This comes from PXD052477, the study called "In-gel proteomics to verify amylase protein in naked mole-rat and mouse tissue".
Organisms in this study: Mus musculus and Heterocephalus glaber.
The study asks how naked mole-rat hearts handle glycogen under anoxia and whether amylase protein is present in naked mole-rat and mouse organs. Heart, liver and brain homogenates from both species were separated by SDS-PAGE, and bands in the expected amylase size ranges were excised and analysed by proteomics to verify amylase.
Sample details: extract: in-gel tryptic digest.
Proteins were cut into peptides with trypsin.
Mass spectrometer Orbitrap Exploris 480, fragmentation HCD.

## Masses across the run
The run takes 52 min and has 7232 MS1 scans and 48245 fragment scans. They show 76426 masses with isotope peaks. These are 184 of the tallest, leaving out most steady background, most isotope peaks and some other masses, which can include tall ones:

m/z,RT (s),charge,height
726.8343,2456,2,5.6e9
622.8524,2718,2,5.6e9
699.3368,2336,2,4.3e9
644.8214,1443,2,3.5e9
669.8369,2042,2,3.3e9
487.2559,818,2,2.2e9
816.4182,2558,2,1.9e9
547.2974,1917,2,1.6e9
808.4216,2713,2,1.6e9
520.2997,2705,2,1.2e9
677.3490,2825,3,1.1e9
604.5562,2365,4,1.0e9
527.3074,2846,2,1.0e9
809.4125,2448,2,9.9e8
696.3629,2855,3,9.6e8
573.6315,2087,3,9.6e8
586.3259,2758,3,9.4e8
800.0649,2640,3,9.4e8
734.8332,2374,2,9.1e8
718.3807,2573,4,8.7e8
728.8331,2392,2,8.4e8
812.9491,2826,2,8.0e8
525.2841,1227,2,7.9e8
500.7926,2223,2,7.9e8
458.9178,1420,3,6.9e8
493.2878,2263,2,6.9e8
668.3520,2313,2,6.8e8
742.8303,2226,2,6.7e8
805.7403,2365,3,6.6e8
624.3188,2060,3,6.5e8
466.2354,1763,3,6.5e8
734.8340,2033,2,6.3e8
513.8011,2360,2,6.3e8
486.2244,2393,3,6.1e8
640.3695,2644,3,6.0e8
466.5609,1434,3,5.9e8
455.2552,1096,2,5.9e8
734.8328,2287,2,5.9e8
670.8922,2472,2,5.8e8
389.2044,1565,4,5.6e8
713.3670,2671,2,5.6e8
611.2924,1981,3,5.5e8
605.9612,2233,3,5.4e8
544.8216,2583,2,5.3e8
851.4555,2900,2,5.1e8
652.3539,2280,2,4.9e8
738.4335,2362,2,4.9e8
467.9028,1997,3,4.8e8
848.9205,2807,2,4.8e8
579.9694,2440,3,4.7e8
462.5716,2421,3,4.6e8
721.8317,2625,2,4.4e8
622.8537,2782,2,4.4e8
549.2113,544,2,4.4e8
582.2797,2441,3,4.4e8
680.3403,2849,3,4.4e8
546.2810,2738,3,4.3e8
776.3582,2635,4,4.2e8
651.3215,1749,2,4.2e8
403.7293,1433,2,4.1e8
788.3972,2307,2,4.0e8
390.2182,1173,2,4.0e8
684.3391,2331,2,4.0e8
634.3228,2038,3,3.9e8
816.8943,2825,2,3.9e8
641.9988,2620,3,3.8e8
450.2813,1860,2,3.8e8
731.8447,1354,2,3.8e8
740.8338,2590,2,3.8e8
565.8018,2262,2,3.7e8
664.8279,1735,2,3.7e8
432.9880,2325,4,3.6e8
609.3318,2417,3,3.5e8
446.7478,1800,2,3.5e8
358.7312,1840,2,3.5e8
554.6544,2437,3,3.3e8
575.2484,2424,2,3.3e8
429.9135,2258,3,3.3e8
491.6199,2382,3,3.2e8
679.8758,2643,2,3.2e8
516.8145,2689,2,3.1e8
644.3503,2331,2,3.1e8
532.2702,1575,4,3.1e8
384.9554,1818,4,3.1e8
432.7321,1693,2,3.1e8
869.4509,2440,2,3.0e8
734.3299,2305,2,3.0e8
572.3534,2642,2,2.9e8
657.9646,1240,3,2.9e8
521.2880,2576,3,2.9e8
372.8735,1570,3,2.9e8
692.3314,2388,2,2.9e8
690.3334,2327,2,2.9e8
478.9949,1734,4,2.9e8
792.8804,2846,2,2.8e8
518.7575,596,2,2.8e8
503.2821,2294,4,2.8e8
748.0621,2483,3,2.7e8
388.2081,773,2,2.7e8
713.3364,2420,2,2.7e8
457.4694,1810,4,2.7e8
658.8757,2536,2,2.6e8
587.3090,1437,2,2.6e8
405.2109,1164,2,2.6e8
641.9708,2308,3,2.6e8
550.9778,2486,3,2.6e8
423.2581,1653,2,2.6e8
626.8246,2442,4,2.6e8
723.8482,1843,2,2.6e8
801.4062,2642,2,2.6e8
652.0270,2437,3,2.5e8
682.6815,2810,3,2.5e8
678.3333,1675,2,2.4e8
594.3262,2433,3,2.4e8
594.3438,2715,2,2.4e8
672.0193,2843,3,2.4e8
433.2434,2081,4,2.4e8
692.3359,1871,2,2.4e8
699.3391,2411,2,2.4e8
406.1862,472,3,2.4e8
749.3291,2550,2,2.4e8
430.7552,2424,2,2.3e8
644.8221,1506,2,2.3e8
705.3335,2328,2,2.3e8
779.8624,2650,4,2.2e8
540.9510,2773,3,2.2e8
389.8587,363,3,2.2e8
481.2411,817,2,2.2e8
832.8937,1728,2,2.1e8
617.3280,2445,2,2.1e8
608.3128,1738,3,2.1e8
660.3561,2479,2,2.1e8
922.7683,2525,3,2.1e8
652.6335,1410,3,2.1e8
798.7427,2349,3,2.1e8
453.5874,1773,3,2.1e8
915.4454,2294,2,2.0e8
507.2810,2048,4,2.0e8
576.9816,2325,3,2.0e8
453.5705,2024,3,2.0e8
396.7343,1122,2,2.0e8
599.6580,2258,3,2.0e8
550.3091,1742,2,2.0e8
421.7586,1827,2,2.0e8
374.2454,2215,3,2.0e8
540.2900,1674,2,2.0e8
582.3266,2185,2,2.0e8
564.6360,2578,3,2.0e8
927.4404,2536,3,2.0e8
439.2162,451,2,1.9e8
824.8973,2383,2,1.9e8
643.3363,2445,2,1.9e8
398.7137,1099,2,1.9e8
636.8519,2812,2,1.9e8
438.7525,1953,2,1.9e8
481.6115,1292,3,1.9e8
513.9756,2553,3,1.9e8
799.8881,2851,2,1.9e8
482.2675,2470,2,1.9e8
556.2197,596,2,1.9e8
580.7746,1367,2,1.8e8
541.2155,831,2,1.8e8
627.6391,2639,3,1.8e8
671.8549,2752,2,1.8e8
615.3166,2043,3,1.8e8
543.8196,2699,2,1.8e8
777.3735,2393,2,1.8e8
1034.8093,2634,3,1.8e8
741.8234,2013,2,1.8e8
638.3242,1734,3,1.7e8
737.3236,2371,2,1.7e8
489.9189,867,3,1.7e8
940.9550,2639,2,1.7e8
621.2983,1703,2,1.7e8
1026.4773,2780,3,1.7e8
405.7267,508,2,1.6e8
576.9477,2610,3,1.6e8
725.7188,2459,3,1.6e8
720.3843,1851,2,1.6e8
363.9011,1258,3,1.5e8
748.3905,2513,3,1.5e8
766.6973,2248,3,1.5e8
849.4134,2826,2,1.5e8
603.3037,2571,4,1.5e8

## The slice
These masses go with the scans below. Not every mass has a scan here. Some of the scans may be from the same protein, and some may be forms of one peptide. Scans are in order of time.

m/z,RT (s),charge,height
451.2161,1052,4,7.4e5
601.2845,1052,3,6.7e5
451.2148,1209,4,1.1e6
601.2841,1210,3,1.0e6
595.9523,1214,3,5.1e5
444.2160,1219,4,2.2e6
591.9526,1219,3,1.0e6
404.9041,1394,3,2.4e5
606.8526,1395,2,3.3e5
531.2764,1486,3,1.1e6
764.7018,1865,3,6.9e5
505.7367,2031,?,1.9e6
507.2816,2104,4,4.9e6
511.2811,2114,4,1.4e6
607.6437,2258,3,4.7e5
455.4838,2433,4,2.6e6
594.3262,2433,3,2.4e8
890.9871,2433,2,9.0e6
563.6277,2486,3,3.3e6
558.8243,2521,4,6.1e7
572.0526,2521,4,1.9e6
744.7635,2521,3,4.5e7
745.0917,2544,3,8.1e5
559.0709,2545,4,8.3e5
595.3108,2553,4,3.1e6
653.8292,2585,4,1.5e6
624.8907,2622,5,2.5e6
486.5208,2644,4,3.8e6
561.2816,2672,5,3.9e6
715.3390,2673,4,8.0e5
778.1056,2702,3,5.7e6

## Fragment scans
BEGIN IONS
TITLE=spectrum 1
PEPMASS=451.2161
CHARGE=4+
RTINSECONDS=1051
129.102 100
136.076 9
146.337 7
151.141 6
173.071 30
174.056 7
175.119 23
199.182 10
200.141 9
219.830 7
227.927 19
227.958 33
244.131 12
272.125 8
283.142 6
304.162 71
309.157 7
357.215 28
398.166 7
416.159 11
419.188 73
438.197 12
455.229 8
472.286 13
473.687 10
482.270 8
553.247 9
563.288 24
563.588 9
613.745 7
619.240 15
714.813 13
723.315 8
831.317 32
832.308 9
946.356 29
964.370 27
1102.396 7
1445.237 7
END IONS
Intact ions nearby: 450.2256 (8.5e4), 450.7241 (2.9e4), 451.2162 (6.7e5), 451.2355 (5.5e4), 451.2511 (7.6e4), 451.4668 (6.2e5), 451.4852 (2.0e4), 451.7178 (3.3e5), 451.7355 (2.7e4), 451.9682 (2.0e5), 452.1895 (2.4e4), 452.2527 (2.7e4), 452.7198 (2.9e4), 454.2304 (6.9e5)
Candidates, best first: {"IKDPNAAKPDDW(diox)DER": 0.40}
From: Calreticulin (CALR, A0A0N8ESM3, Heterocephalus glaber), if the peptide is right
Assigned peaks:
y1 175.119
y2 304.162
y3 419.188
y7 964.370
y12++ 723.315
y14+++ 563.588
b3 357.215
y4-H2O 619.240
y7-H2O 946.356
y7-H2O++ 473.687
y12-NH3++ 714.813
AK internal 200.141
KD internal 244.131
PNA internal 283.142
DPNA internal 398.166
PNAAK internal 482.270

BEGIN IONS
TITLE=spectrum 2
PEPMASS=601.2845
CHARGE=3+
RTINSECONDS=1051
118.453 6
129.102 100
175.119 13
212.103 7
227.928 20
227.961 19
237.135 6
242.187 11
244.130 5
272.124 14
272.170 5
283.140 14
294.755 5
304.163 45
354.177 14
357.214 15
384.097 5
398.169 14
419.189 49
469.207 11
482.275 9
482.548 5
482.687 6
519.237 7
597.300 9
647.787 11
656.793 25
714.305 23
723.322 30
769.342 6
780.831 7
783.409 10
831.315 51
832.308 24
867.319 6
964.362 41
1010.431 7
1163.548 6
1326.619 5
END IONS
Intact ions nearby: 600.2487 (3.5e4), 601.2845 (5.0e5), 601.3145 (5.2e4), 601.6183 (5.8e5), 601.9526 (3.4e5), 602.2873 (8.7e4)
Candidates, best first: {"IKDPNAAKPDDW(diox)DER": 0.85}
From: Calreticulin (CALR, A0A0N8ESM3, Heterocephalus glaber)
Assigned peaks:
y1 175.119
y2 304.163
y3 419.189
y6 867.319
y7 964.362
y7++ 482.687
y12++ 723.322
y12+++ 482.548
y13++ 780.831
b2 242.187
b3 357.214
y12-H2O++ 714.305
PNA internal 283.140
PNAA internal 354.177
DPNA internal 398.169
PNAAK internal 482.275

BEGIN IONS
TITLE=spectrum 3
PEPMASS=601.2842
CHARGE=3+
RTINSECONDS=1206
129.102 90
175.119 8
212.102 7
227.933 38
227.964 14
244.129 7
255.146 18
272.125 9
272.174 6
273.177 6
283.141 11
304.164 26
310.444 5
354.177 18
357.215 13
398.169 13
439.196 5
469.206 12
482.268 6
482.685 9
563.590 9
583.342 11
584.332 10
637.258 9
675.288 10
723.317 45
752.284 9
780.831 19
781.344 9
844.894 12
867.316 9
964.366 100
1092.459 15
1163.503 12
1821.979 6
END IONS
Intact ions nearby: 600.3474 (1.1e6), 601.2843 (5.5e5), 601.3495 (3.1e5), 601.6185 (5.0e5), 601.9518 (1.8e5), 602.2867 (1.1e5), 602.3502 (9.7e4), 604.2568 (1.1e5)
Same precursor as scan 2, but 3 min later. The peaks in common include that scan's b3, y1, y2, y6, y7, y7++, y12++ and y13++.
Candidates, best first: {"IKDPNAAKPDDW(diox)DER": 0.90}
From: Calreticulin (CALR, A0A0N8ESM3, Heterocephalus glaber)
Assigned peaks:
y1 175.119
y2 304.164
y4 637.258
y5 752.284
y6 867.316
y7 964.366
y7++ 482.685
y8 1092.459
y9 1163.503
y12++ 723.317
y13++ 780.831
y14++ 844.894
y14+++ 563.590
b3 357.215
PN internal 212.102
KD internal 244.129
PNA internal 283.141
PNAA internal 354.177
DPNA internal 398.169

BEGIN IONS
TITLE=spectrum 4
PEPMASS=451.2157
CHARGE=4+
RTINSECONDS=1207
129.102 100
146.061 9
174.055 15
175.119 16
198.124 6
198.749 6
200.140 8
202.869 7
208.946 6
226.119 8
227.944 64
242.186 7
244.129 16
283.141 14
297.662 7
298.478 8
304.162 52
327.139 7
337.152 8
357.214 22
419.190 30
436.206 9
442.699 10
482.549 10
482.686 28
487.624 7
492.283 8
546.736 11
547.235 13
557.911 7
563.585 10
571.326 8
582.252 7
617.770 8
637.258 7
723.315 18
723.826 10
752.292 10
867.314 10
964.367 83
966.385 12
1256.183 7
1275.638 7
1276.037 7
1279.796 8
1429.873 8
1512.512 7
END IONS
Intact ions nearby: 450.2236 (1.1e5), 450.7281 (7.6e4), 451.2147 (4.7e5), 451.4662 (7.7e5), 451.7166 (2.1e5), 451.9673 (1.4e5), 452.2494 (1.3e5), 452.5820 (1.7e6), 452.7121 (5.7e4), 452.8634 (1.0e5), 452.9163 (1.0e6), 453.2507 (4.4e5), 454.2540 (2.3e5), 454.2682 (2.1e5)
Same neutral mass as scan 2, at another charge, but 3 min later. Shared peaks include scan 2's y1, y2, y3, y6, y7, y7++, y12++ and y12+++.
Candidates, best first: {"IKDPNAAKPDDW(diox)DER": 0.90}
From: Calreticulin (CALR, A0A0N8ESM3, Heterocephalus glaber)
Assigned peaks:
y1 175.119
y2 304.162
y3 419.190
y4 637.258
y5 752.292
y6 867.314
y7 964.367
y7++ 482.686
y8++ 546.736
y9++ 582.252
y10++ 617.770
y12++ 723.315
y12+++ 482.549
y14+++ 563.585
b2 242.186
b3 357.214
AK internal 200.140
KD internal 244.129
PNA internal 283.141
y8++ M+1 547.235

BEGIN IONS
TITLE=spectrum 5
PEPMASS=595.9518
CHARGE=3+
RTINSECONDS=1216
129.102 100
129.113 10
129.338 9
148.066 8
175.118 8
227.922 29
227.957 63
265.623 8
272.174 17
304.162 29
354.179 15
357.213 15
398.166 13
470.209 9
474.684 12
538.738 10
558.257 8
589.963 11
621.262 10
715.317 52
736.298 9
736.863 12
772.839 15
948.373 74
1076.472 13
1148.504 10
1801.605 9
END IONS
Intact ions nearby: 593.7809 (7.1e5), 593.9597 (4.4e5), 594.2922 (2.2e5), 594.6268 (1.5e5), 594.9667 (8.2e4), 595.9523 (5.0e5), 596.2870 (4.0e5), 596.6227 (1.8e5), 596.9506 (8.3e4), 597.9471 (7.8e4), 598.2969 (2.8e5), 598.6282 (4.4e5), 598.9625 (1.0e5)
Relative to scan 3, the neutral mass is about 16.00 Da lighter. Recurring here: that scan's b3, y1 and y2. Moved by the same mass, divided by the ion's charge: that scan's y4 to 621.262, y5 to 736.298, y7 to 948.373, y7++ to 474.684, y8 to 1076.472.
Candidates, best first: {"IKDPNAAKPDDW(ox)DER": 0.75}
From: Calreticulin (CALR, A0A0N8ESM3, Heterocephalus glaber), if the peptide is right
Assigned peaks:
y1 175.118
y2 304.162
y4 621.262
y5 736.298
y7 948.373
y7++ 474.684
y8 1076.472
y8++ 538.738
y12++ 715.317
y13++ 772.839
y14+++ 558.257
b3 357.213
PNAA internal 354.179
DPNA internal 398.166
immonium R 129.113

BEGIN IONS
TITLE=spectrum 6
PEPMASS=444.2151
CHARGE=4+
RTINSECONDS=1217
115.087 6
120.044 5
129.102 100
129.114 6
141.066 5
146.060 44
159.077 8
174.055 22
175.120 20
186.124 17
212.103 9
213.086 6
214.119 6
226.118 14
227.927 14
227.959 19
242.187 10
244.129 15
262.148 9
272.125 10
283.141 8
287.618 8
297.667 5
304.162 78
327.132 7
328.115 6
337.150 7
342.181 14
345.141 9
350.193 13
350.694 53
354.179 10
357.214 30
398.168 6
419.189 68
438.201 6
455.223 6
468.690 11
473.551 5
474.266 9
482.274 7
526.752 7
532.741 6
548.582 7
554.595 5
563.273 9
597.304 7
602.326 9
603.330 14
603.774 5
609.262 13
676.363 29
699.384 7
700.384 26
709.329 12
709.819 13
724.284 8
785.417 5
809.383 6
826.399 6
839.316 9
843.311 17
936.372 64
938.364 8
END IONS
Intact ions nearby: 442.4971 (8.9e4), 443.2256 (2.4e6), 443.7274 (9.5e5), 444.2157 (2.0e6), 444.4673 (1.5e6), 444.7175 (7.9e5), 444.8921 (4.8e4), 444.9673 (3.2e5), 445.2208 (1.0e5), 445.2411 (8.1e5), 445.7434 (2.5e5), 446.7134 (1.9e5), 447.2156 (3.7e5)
Relative to scan 3, the neutral mass is about 28.00 Da lighter. Recurring here: scan 3's b3, y1 and y2. Shifted by that mass, divided by the ion's charge: scan 3's y4 to 609.262, y5 to 724.284, y6 to 839.316, y7 to 936.372, y7++ to 468.690.
Candidates, best first: {"IKDPNAAKPDDW(kyn)DER": 0.90}
From: Calreticulin (CALR, A0A0N8ESM3, Heterocephalus glaber)
Assigned peaks:
y1 175.120
y2 304.162
y3 419.189
y4 609.262
y5 724.284
y6 839.316
y7 936.372
y7++ 468.690
y8++ 532.741
y10++ 603.774
y12++ 709.329
b2 242.187
b3 357.214
PNA internal 283.141
DPN internal 327.132
PDD internal 328.115
PNAA internal 354.179
DPNA internal 398.168
KDPN internal 455.223
PNAAK internal 482.274
immonium R 129.114

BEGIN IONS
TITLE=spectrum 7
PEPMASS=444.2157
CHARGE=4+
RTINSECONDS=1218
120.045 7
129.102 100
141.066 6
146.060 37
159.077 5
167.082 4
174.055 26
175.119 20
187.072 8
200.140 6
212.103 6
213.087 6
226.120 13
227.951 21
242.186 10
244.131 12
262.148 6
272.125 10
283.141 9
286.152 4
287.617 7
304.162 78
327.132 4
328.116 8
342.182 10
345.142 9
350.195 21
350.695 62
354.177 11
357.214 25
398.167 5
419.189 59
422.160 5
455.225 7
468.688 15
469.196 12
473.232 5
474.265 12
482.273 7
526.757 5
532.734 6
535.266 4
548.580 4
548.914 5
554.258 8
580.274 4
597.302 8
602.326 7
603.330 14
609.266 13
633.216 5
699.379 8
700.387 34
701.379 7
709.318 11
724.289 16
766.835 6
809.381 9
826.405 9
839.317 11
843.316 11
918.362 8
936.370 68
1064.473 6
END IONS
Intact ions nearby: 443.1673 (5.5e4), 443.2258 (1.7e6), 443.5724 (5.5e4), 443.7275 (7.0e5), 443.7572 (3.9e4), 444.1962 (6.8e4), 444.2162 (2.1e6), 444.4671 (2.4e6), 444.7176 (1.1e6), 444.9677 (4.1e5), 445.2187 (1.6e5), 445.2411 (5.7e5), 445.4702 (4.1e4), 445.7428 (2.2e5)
Same precursor as scan 6 and at about the same time. Recurring here: that scan's y3, y4, y5, y6, y7, y7++, y8++ and y12++.
Candidates, best first: {"IKDPNAAKPDDW(kyn)DER": 0.90}
From: Calreticulin (CALR, A0A0N8ESM3, Heterocephalus glaber)
Assigned peaks:
y1 175.119
y2 304.162
y3 419.189
y4 609.266
y5 724.289
y6 839.317
y7 936.370
y7++ 468.688
y8 1064.473
y8++ 532.734
y12++ 709.318
y13++ 766.835
y14+++ 554.258
b2 242.186
b3 357.214
y2-H2O 286.152
y7-H2O 918.362
PNA internal 283.141
DPN internal 327.132
PDD internal 328.116
PNAA internal 354.177
DPNA internal 398.167
KDPN internal 455.225
PNAAK internal 482.273
PDDW(kyn)D internal 633.216

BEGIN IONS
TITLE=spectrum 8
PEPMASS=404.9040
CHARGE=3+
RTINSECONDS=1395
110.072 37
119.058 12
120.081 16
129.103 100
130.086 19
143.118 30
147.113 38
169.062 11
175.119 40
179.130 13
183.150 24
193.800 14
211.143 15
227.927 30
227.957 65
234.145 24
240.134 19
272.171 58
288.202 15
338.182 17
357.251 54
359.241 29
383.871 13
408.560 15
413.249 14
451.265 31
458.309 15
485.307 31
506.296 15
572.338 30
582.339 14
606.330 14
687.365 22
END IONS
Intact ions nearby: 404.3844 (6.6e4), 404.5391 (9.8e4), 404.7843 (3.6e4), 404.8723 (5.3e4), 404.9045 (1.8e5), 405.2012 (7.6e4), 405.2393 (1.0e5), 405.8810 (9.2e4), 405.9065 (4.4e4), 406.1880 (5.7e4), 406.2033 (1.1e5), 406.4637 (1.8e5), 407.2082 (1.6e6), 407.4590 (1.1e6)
Candidates, best first: {"GQKVLDSGAPIK": 0.98}
From: ATP synthase F(1) complex catalytic subunit beta, mitochondrial (Atp5f1b, P56480, Mus musculus)
Assigned peaks:
y1 147.113
y3 357.251
y3++ 179.130
y5 485.307
y6 572.338
y7 687.365
b4 413.249
y1-H2O 129.103
y1-NH3 130.086
b2-NH3 169.062

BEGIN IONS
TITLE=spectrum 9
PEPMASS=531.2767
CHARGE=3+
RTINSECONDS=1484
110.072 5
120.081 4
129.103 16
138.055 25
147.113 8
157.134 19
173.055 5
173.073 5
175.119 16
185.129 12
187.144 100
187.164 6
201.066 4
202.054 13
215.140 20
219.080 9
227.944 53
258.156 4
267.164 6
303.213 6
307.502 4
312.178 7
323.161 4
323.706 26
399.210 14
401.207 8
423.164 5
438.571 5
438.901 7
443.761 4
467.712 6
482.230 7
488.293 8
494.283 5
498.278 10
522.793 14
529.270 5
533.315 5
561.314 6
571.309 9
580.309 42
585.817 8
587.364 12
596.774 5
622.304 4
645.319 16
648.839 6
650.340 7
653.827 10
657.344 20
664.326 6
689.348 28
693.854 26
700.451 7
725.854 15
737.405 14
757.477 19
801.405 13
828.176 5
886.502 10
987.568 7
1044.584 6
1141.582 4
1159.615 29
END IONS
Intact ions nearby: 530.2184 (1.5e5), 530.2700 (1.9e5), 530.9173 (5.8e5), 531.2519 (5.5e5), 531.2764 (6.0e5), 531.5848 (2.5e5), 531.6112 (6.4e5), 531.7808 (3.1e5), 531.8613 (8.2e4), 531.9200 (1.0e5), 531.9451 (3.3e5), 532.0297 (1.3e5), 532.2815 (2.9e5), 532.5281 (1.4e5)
Candidates, best first: {"TIAM(ox)DGTEGLVRGQK": 0.99}
From: ATP synthase F(1) complex catalytic subunit beta, mitochondrial (Atp5f1b, P56480, Mus musculus)
Assigned peaks:
y1 147.113
y4 488.293
y5 587.364
y6 700.451
y7 757.477
y8 886.502
y8++ 443.761
y9 987.568
y9++ 494.283
y10 1044.584
y10++ 522.793
y11 1159.615
y11++ 580.309
y12++ 653.827
y13++ 689.348
b2 215.140
y1-H2O 129.103
y11-H2O 1141.582
y11-H2O++ 571.309
y12-NH3++ 645.319
y13-CH4SO++ 657.344
b12-NH3++ 622.304
a2 187.144
IA-CO internal 157.134
DG internal 173.055
IA internal 185.129
AM(ox) internal 219.080
TEGL internal 401.207

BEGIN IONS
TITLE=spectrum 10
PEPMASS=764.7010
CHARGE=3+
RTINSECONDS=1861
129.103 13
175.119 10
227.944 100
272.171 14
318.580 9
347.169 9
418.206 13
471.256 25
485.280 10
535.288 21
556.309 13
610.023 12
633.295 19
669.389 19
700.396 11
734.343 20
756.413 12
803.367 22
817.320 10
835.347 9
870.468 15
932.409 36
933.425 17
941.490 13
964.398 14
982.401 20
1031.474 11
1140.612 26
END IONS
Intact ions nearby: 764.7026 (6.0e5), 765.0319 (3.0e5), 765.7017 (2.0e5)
Candidates, best first: no confident match

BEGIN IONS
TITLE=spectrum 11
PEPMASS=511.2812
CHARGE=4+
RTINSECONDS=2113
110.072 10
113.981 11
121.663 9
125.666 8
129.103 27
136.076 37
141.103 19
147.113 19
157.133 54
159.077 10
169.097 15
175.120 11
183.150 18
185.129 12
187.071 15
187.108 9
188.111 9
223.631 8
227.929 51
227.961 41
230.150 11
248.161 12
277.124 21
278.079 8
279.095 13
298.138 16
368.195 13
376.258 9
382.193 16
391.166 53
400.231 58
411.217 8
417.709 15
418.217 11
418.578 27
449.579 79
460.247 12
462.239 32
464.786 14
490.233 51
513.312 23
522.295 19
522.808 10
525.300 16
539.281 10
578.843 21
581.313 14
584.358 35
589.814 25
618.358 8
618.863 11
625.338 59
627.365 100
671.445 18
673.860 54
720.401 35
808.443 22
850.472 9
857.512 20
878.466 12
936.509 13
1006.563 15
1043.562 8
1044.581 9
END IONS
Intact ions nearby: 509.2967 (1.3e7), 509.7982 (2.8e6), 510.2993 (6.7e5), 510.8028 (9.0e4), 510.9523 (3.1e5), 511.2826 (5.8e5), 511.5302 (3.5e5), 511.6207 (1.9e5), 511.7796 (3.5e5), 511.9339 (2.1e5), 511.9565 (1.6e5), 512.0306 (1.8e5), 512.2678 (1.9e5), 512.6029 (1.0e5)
Candidates, best first: {"IM(diox)NVIGEPIDERGPIKTK": 0.85}
From: ATP synthase F(1) complex catalytic subunit beta, mitochondrial (Atp5f1b, P56480, Mus musculus)
Assigned peaks:
y1 147.113
y2 248.161
y3 376.258
y8++ 464.786
y9++ 522.295
y10++ 578.843
y11++ 627.365
y11+++ 418.578
y13++ 720.401
b2 277.124
b3 391.166
b4 490.233
y1-H2O 129.103
y2-H2O 230.150
y11-H2O++ 618.358
y11-NH3++ 618.863
a4 462.239

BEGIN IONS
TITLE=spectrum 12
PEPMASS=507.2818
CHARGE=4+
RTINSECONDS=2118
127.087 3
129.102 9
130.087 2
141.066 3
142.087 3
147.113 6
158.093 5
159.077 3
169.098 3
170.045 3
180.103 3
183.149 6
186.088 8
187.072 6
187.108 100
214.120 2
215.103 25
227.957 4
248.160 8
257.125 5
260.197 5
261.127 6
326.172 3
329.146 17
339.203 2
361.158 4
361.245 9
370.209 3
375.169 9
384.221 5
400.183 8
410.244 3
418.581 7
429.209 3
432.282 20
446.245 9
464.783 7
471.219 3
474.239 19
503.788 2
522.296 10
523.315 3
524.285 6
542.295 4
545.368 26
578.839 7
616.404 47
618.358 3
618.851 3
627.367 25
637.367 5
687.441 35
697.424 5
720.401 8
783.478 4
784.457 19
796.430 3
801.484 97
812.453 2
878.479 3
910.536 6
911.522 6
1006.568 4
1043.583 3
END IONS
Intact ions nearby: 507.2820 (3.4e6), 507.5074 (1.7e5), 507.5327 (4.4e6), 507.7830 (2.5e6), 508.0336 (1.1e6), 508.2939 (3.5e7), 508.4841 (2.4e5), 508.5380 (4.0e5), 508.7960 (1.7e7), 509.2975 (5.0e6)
Compared with scan 11, this peptide measures about 16.00 Da lighter. Recurring here: scan 11's y1, y2, y8++, y9++, y10++, y11++, y11+++ and y13++. Shifted by that mass: that scan's b2 to 261.127, b3 to 375.169, b4 to 474.239.
Candidates, best first: {"IM(ox)NVIGEPIDERGPIKTK": 0.99}
From: ATP synthase F(1) complex catalytic subunit beta, mitochondrial (Atp5f1b, P56480, Mus musculus)
Assigned peaks:
y1 147.113
y2 248.160
y8++ 464.783
y9 1043.583
y9++ 522.296
y10++ 578.839
y11++ 627.367
y11+++ 418.581
y13++ 720.401
b2 261.127
b3 375.169
b4 474.239
y1-H2O 129.102
y1-NH3 130.087
y8-NH3 911.522
y11-H2O++ 618.358
y11-NH3++ 618.851
b4-CH4SO 410.244
a4 446.245

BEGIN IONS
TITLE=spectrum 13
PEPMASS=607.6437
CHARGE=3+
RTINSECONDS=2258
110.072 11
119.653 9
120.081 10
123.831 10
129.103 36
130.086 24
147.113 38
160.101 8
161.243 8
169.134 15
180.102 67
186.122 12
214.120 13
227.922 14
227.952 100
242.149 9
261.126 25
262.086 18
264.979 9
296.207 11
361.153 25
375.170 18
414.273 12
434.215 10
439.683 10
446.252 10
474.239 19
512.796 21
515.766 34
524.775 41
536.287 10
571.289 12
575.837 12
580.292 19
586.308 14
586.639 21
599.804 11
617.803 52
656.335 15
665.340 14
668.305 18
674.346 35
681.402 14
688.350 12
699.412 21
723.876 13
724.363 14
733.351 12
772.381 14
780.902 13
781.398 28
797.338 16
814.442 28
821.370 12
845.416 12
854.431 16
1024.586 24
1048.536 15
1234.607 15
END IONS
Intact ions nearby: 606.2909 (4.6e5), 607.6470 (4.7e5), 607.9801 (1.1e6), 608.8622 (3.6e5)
Compared with scan 12, this peptide measures about 205.19 Da lighter. Recurring here: scan 12's b2, b3, b4 and y1. Shifted by that mass, divided by the ion's charge: that scan's y13++ to 617.803 (y11++ here).
Candidates, best first: {"IM(ox)NVIGEPIDERGPIK + an aluminium ion in place of three protons (+23.958 Da) (site open)": 0.90}
From: ATP synthase F(1) complex catalytic subunit beta, mitochondrial (Atp5f1b, P56480, Mus musculus)
Assigned peaks:
y1 147.113
y4 414.273
y6 699.412
y7 814.442
y9 1024.586
y9++ 512.796
y11 1234.607
y11++ 617.803
y12++ 674.346
y13++ 723.876
y14++ 780.902
y15++ 854.431
b2 261.126
b3 375.170
b4 474.239
b7 797.338
y1-H2O 129.103
y1-NH3 130.086
y6-H2O 681.402
y10-H2O++ 580.292
y12-H2O++ 665.340
y14-NH3++ 772.381
y15-H2O++ 845.416
b7-CH4SO 733.351
prec-CH4SO+++ 586.308
M(ox)NV internal 361.153
prec-CH4SO+++ M+1 586.639

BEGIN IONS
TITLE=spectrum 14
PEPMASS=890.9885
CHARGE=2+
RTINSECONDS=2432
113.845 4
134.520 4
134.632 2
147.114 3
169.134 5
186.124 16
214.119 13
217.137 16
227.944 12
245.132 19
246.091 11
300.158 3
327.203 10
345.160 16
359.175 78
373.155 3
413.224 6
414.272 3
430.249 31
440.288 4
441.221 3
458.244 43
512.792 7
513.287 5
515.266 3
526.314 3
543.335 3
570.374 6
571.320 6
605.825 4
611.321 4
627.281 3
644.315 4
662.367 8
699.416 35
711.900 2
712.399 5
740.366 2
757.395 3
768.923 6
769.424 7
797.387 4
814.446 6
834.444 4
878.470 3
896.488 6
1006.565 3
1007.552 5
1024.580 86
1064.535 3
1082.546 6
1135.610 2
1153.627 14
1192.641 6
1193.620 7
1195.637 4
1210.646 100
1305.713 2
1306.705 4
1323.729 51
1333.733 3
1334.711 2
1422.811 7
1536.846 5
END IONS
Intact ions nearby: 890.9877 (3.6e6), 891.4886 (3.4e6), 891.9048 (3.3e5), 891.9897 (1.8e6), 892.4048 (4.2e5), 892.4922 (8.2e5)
Against scan 13, this peptide measures about 39.95 Da lighter. Recurring here: scan 13's y1, y4, y6, y7, y9 and y9++. Moved by the same mass, divided by the ion's charge: scan 13's b7 to 757.395, y15++ to 834.444.
Candidates, best first: {"IMNVIGEPIDERGPIK": 0.99}
From: ATP synthase F(1) complex catalytic subunit beta, mitochondrial (Atp5f1b, P56480, Mus musculus)
Assigned peaks:
y1 147.114
y4 414.272
y5 570.374
y6 699.416
y7 814.446
y9 1024.580
y9++ 512.792
y10 1153.627
y11 1210.646
y11++ 605.825
y12 1323.729
y12++ 662.367
y13++ 711.900
y14 1536.846
y14++ 768.923
y15++ 834.444
b2 245.132
b3 359.175
b4 458.244
b7 757.395
b10 1082.546
y9-H2O 1006.565
y9-NH3 1007.552
y10-H2O 1135.610
y11-H2O 1192.641
y11-NH3 1193.620
y12-H2O 1305.713
y12-NH3 1306.705
b4-NH3 441.221
b6-NH3 611.321
b7-NH3 740.366
a2 217.137
a4 430.249
NV-CO internal 186.124
NV internal 214.119
MN internal 246.091
IGE internal 300.158
NVI internal 327.203
MNV internal 345.160
y14++ M+1 769.424

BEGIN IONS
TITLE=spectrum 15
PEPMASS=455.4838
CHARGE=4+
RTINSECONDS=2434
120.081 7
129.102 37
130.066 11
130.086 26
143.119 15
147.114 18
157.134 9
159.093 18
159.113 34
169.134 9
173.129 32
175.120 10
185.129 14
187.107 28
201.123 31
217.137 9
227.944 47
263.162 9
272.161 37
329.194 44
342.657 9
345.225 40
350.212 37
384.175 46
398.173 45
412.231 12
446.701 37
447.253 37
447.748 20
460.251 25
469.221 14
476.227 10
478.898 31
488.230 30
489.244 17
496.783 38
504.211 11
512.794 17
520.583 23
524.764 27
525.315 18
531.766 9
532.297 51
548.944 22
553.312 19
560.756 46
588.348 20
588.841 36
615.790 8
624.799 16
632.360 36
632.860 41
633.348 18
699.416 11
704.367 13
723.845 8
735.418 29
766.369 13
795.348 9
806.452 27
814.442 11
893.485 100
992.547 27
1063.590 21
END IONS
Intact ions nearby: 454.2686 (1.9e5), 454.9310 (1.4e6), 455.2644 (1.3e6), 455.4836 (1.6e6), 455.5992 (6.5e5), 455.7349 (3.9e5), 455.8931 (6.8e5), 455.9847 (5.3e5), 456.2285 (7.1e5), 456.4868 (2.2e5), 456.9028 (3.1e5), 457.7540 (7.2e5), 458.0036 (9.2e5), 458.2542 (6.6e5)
Candidates, best first: {"IMNVIGEPIDERGPIK + a calcium ion in place of two protons (+37.947 Da) (site open)": 0.40}
From: ATP synthase F(1) complex catalytic subunit beta, mitochondrial (Atp5f1b, P56480, Mus musculus), if the peptide is right
Assigned peaks:
y1 147.114
y6 699.416
y6++ 350.212
y7 814.442
y9++ 512.794
y11++ 624.799
y1-H2O 129.102
y1-NH3 130.086
y11-H2O++ 615.790
a2 217.137

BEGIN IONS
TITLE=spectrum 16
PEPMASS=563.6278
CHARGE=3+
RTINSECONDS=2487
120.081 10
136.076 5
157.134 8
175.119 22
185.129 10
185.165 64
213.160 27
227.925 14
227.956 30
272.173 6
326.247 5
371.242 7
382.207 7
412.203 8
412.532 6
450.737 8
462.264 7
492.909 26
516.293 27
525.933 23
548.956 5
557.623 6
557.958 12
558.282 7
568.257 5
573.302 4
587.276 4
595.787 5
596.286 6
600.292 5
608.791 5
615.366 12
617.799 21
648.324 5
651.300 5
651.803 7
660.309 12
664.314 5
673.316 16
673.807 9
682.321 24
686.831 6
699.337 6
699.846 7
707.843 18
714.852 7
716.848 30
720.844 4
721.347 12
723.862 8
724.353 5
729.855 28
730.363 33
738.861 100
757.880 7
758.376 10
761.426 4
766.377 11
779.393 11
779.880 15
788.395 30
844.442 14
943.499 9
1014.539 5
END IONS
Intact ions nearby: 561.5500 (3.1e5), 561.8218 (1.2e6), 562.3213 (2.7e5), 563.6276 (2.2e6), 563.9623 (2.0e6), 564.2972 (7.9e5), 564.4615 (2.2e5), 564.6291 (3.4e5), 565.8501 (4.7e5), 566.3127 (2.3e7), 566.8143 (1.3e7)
Candidates, best first: no reliable match

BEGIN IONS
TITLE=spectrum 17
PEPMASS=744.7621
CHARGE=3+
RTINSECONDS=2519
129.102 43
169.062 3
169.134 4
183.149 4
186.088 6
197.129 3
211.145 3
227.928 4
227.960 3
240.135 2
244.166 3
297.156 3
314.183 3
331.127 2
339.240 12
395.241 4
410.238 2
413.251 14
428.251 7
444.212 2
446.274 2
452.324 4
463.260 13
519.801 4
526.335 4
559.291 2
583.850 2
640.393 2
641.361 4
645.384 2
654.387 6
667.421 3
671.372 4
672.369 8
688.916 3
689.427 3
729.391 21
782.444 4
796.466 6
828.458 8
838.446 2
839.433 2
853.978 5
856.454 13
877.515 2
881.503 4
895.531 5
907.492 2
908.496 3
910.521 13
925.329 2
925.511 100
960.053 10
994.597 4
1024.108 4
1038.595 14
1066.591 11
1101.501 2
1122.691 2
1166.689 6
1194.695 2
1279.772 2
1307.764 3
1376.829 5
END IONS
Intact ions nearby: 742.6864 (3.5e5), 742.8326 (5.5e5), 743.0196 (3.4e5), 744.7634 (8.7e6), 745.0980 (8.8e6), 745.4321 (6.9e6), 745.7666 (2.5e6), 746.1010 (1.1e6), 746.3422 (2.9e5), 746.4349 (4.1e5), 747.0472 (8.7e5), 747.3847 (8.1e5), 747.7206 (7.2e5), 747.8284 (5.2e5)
Against scan 8, the neutral mass is about 1019.57 Da heavier. The peaks in common include scan 8's b4. Moved by the same mass, divided by the ion's charge: that scan's y1 to 1166.689 (y11 here), y3 to 1376.829 (y13 here), y3++ to 688.916 (y13++ here).
Candidates, best first: {"GQKVLDSGAPIKIPVGPETLGR": 0.99}
From: ATP synthase F(1) complex catalytic subunit beta, mitochondrial (Atp5f1b, P56480, Mus musculus)
Assigned peaks:
y4 446.274
y6 672.369
y7 729.391
y8 828.458
y9 925.511
y9++ 463.260
y10 1038.595
y10++ 519.801
y11 1166.689
y11++ 583.850
y12 1279.772
y12++ 640.393
y13 1376.829
y13++ 688.916
y16++ 796.466
y17++ 853.978
y18++ 910.521
y19++ 960.053
y20++ 1024.108
b2 186.088
b3 314.183
b4 413.251
b5 526.335
b6 641.361
b9 856.454
b11 1066.591
b12 1194.695
b13 1307.764
b13++ 654.387
b2-NH3 169.062
b3-NH3 297.156
b4-H2O 395.241
b9-H2O 838.446
b9-NH3 839.433
b13-H2O++ 645.384
PV-CO internal 169.134
PI-CO internal 183.149
PV internal 197.129
PI internal 211.145
DSGA internal 331.127
PIK internal 339.240
PIKI internal 452.324

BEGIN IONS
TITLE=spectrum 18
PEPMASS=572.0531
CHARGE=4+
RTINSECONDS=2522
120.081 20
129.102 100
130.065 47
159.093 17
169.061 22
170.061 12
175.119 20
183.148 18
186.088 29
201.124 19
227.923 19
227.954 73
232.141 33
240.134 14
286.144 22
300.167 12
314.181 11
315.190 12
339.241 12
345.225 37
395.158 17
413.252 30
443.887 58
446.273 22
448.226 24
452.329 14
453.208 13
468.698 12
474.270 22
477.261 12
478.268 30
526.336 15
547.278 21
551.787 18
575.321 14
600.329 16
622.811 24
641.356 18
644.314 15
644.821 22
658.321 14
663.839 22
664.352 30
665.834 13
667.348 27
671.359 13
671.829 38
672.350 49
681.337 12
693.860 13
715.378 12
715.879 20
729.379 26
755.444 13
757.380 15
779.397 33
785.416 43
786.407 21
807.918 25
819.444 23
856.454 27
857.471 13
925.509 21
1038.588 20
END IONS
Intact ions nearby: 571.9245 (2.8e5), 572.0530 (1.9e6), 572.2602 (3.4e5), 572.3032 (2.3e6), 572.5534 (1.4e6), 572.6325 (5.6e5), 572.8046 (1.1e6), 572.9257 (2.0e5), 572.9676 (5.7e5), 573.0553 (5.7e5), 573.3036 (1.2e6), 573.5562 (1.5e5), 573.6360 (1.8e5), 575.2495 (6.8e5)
Candidates, best first: no confident match

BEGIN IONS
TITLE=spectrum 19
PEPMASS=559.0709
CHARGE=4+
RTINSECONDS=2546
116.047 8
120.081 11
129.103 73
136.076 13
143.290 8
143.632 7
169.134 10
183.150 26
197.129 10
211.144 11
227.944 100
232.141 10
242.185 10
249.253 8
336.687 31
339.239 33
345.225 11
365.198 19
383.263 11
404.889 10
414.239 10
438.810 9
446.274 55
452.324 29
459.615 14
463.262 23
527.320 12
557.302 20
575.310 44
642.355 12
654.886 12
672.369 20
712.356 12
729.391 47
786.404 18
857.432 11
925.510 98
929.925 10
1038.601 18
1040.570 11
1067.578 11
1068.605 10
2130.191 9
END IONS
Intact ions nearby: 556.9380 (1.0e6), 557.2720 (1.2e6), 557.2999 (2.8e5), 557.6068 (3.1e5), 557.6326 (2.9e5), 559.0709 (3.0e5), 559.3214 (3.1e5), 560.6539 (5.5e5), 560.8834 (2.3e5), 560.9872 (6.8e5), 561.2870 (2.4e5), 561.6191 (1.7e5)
Against scan 17, the neutral mass is about 0.99 Da heavier. Recurring here: scan 17's y4, y6, y9, y9++ and y10. Shifted by that mass: that scan's b4 to 414.239, b5 to 527.320, b6 to 642.355, b9 to 857.432, b11 to 1067.578.
Candidates, best first: {"GQ(deam)KVLDSGAPIKIPVGPETLGR": 0.95}
From: ATP synthase F(1) complex catalytic subunit beta, mitochondrial (Atp5f1b, P56480, Mus musculus)
Assigned peaks:
y2 232.141
y3 345.225
y4 446.274
y5 575.310
y6 672.369
y6++ 336.687
y9 925.510
y9++ 463.262
y10 1038.601
y13+++ 459.615
b4 414.239
b5 527.320
b6 642.355
b7 729.391
b7++ 365.198
b8 786.404
b9 857.432
b11 1067.578
b13++ 654.886
y5-H2O 557.302
b7-NH3 712.356
PV-CO internal 169.134
PI-CO internal 183.150
PV internal 197.129
PI internal 211.144
IK internal 242.185
PIK internal 339.239
PIKI internal 452.324

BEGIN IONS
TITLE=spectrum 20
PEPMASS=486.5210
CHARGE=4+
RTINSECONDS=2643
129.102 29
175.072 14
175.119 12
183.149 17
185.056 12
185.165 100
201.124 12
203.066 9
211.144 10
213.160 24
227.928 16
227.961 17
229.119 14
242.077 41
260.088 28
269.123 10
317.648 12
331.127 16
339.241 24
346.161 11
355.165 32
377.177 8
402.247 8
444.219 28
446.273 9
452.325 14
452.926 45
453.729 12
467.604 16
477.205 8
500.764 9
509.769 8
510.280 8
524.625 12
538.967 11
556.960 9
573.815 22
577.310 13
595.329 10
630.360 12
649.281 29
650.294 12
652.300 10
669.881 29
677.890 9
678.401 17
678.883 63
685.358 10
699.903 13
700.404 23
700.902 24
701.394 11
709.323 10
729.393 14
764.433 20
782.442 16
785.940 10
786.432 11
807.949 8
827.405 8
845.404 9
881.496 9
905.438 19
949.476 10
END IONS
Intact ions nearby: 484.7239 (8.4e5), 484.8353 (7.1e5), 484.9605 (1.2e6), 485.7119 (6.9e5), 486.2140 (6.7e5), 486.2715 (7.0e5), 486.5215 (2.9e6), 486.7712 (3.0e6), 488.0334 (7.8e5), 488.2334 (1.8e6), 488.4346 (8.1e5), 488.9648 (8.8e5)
Candidates, best first: {"VLDSGAPIKIPVGPETLGR and an aluminium ion in place of three protons (+23.958 Da), position not fixed by the fragments": 0.40}
From: ATP synthase F(1) complex catalytic subunit beta, mitochondrial (Atp5f1b, P56480, Mus musculus), if the peptide is right
Assigned peaks:
y1 175.119
y4 446.273
y7++ 377.177
y9 949.476
y13++ 700.902
y13+++ 467.604
y15+++ 510.280
b2 213.160
b9 881.496
a2 185.165

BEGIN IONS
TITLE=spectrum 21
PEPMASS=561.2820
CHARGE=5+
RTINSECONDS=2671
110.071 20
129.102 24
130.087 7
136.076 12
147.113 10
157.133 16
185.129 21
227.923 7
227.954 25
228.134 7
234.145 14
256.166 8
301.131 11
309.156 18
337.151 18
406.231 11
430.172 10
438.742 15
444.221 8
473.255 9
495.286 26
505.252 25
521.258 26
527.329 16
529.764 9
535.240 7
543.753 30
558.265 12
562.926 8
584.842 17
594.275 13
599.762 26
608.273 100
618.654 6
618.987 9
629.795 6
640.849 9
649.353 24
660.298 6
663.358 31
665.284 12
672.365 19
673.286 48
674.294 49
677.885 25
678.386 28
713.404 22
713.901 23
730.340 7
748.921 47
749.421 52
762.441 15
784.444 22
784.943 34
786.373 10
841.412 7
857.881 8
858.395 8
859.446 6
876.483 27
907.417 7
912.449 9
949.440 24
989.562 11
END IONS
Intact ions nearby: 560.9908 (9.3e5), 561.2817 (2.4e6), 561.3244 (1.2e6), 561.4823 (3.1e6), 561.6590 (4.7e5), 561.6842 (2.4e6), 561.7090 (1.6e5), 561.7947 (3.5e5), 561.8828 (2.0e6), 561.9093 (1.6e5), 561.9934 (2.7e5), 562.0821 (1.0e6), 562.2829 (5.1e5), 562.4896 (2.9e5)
Candidates, best first: {"TREGNDLYHEMIES(-h2o)GVINLKDATSK": 0.55, "TREGNDLYHEMIE(-h2o)SGVINLKDATSK": 0.35}
From: ATP synthase F(1) complex catalytic subunit beta, mitochondrial (Atp5f1b, P56480, Mus musculus)
Assigned peaks for the first candidate:
y1 147.113
y2 234.145
y4 406.231
y5 521.258
y6 649.353
y7 762.441
y8 876.483
y8++ 438.742
y9 989.562
y9++ 495.286
y13++ 672.365
y17+++ 618.654
b4 444.221
b5 558.265
b6 673.286
b6++ 337.151
b7 786.373
b8 949.440
b9++ 543.753
b10++ 608.273
b12++ 730.340
b15++ 857.881
b16++ 907.417
y1-H2O 129.102
y1-NH3 130.087
y8-NH3 859.446
y13-H2O++ 663.358
b9-NH3++ 535.240
b10-NH3++ 599.762
b11-NH3++ 665.284
IN internal 228.134
YH internal 301.131
YHE internal 430.172
immonium H 110.071
immonium Y 136.076
y17+++ M+1 618.987

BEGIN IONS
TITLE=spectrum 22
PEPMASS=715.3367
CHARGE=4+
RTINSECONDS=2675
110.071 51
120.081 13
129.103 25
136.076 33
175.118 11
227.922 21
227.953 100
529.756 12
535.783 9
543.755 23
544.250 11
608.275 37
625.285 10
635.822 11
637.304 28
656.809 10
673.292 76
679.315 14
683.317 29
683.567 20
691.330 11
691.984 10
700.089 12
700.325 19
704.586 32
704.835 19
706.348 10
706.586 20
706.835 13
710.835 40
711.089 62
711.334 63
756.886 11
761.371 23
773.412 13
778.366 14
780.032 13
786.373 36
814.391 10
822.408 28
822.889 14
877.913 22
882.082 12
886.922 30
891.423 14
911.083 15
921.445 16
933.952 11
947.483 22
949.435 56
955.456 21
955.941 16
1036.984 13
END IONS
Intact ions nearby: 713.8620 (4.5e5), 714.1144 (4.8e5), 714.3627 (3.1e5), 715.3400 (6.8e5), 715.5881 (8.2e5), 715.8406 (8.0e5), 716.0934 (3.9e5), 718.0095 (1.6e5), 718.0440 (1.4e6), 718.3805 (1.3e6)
Candidates, best first: {"TREGNDLYHEMIESGVINLKDATSK, carrying a calcium ion in place of two protons (+37.947 Da) at an undetermined site": 0.40}
From: ATP synthase F(1) complex catalytic subunit beta, mitochondrial (Atp5f1b, P56480, Mus musculus), if the peptide is right
Assigned peaks:
y12++ 635.822
y14++ 756.886
y15++ 822.408
y16++ 886.922
y17++ 955.456
y17+++ 637.304
y18++ 1036.984
b6 673.292
b7 786.373
b8 949.435
b9++ 543.755
b10++ 608.275
y1-H2O 129.103
y13-H2O++ 691.330
y16-H2O++ 877.913
a8 921.445
prec-H2O++++ 710.835
prec-NH3++++ 711.089
immonium H 110.071
immonium Y 136.076
prec-NH3++++ M+1 711.334

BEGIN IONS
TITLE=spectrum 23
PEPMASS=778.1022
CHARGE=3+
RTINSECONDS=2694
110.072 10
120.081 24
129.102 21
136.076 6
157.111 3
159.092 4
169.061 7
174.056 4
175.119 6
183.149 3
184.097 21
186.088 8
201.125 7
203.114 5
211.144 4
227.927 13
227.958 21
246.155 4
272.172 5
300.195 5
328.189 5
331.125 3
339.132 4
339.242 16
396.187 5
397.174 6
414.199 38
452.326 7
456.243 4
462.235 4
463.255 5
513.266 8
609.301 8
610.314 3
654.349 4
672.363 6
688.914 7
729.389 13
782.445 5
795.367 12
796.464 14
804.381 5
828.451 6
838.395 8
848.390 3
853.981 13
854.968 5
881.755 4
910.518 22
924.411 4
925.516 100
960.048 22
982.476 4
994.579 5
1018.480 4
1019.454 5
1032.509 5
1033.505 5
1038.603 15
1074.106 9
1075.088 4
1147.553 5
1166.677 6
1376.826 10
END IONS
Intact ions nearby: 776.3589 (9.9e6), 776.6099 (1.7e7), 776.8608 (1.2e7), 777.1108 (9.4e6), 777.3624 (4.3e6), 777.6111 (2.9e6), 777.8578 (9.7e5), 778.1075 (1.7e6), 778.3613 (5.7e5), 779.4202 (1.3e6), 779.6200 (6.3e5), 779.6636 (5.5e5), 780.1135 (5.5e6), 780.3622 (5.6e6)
Relative to scan 17, the neutral mass is about 100.02 Da heavier. Recurring here: that scan's y10, y11, y13, y13++, y16++, y17++, y18++ and y19++. Moved by the same mass, divided by the ion's charge: that scan's b3 to 414.199, b4 to 513.266, y20++ to 1074.106.
Candidates, best first: {"GQK(succ)VLDSGAPIKIPVGPETLGR": 0.90}
From: ATP synthase F(1) complex catalytic subunit beta, mitochondrial (Atp5f1b, P56480, Mus musculus)
Assigned peaks:
y1 175.119
y6 672.363
y7 729.389
y8 828.451
y9 925.516
y9++ 463.255
y10 1038.603
y11 1166.677
y13 1376.826
y13++ 688.914
y16++ 796.464
y17++ 853.981
y18++ 910.518
y19++ 960.048
y20++ 1074.106
b2 186.088
b3 414.199
b4 513.266
y6-H2O 654.349
b2-NH3 169.061
b3-H2O 396.187
b3-NH3 397.174
PI-CO internal 183.149
PI internal 211.144
K(succ)V internal 328.189
DSGA internal 331.125
PIK internal 339.242
PIKI internal 452.326
QK(succ)V internal 456.243

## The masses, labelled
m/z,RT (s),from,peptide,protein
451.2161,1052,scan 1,IKDPNAAKPDDW(diox)DER (only a guess),"CALR, if the peptide is right"
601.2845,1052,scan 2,IKDPNAAKPDDW(diox)DER,CALR
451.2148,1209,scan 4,IKDPNAAKPDDW(diox)DER,CALR
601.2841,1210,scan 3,IKDPNAAKPDDW(diox)DER,CALR
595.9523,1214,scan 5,IKDPNAAKPDDW(ox)DER (uncertain),"CALR, if the peptide is right"
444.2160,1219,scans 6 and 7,IKDPNAAKPDDW(kyn)DER,CALR
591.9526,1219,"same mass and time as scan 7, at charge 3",IKDPNAAKPDDW(kyn)DER,CALR
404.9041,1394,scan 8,GQKVLDSGAPIK,Atp5f1b
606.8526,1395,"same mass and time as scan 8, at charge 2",GQKVLDSGAPIK,Atp5f1b
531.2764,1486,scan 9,TIAM(ox)DGTEGLVRGQK,Atp5f1b
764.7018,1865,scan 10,unknown,-
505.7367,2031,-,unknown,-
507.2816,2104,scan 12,IM(ox)NVIGEPIDERGPIKTK,Atp5f1b
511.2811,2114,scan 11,IM(diox)NVIGEPIDERGPIKTK,Atp5f1b
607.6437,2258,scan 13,"IM(ox)NVIGEPIDERGPIK plus an aluminium ion in place of three protons (+23.958 Da), site not determined",Atp5f1b
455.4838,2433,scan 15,IMNVIGEPIDERGPIK with a calcium ion in place of two protons (+37.947 Da) (unlocalised) (only a guess),"Atp5f1b, if the peptide is right"
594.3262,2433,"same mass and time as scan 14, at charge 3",IMNVIGEPIDERGPIK,Atp5f1b
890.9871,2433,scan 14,IMNVIGEPIDERGPIK,Atp5f1b
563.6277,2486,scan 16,unknown,-
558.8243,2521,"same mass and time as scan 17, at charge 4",GQKVLDSGAPIKIPVGPETLGR,Atp5f1b
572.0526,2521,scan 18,unknown,-
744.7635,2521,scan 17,GQKVLDSGAPIKIPVGPETLGR,Atp5f1b
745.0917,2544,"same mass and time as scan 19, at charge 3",GQ(deam)KVLDSGAPIKIPVGPETLGR,Atp5f1b
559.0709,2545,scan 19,GQ(deam)KVLDSGAPIKIPVGPETLGR,Atp5f1b
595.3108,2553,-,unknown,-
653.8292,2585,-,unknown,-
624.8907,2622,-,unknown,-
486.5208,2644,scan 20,"VLDSGAPIKIPVGPETLGR and an aluminium ion in place of three protons (+23.958 Da), position not fixed by the fragments (only a guess)","Atp5f1b, if the peptide is right"
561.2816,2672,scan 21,TREGNDLYHEMIES(-h2o)GVINLKDATSK (site uncertain),Atp5f1b
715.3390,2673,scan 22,TREGNDLYHEMIESGVINLKDATSK + a calcium ion in place of two protons (+37.947 Da) (site open) (only a guess),"Atp5f1b, if the peptide is right"
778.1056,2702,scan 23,GQK(succ)VLDSGAPIKIPVGPETLGR,Atp5f1b

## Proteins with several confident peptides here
- Scans 8, 9, 11, 12, 13, 14, 17, 19, 21 and 23: 6 peptides of ATP synthase F(1) complex catalytic subunit beta, mitochondrial (Atp5f1b, P56480, Mus musculus). These scans cover residues 110-161 and 240-264 of its 529 residues. Scans 15, 20 and 22 may belong here too.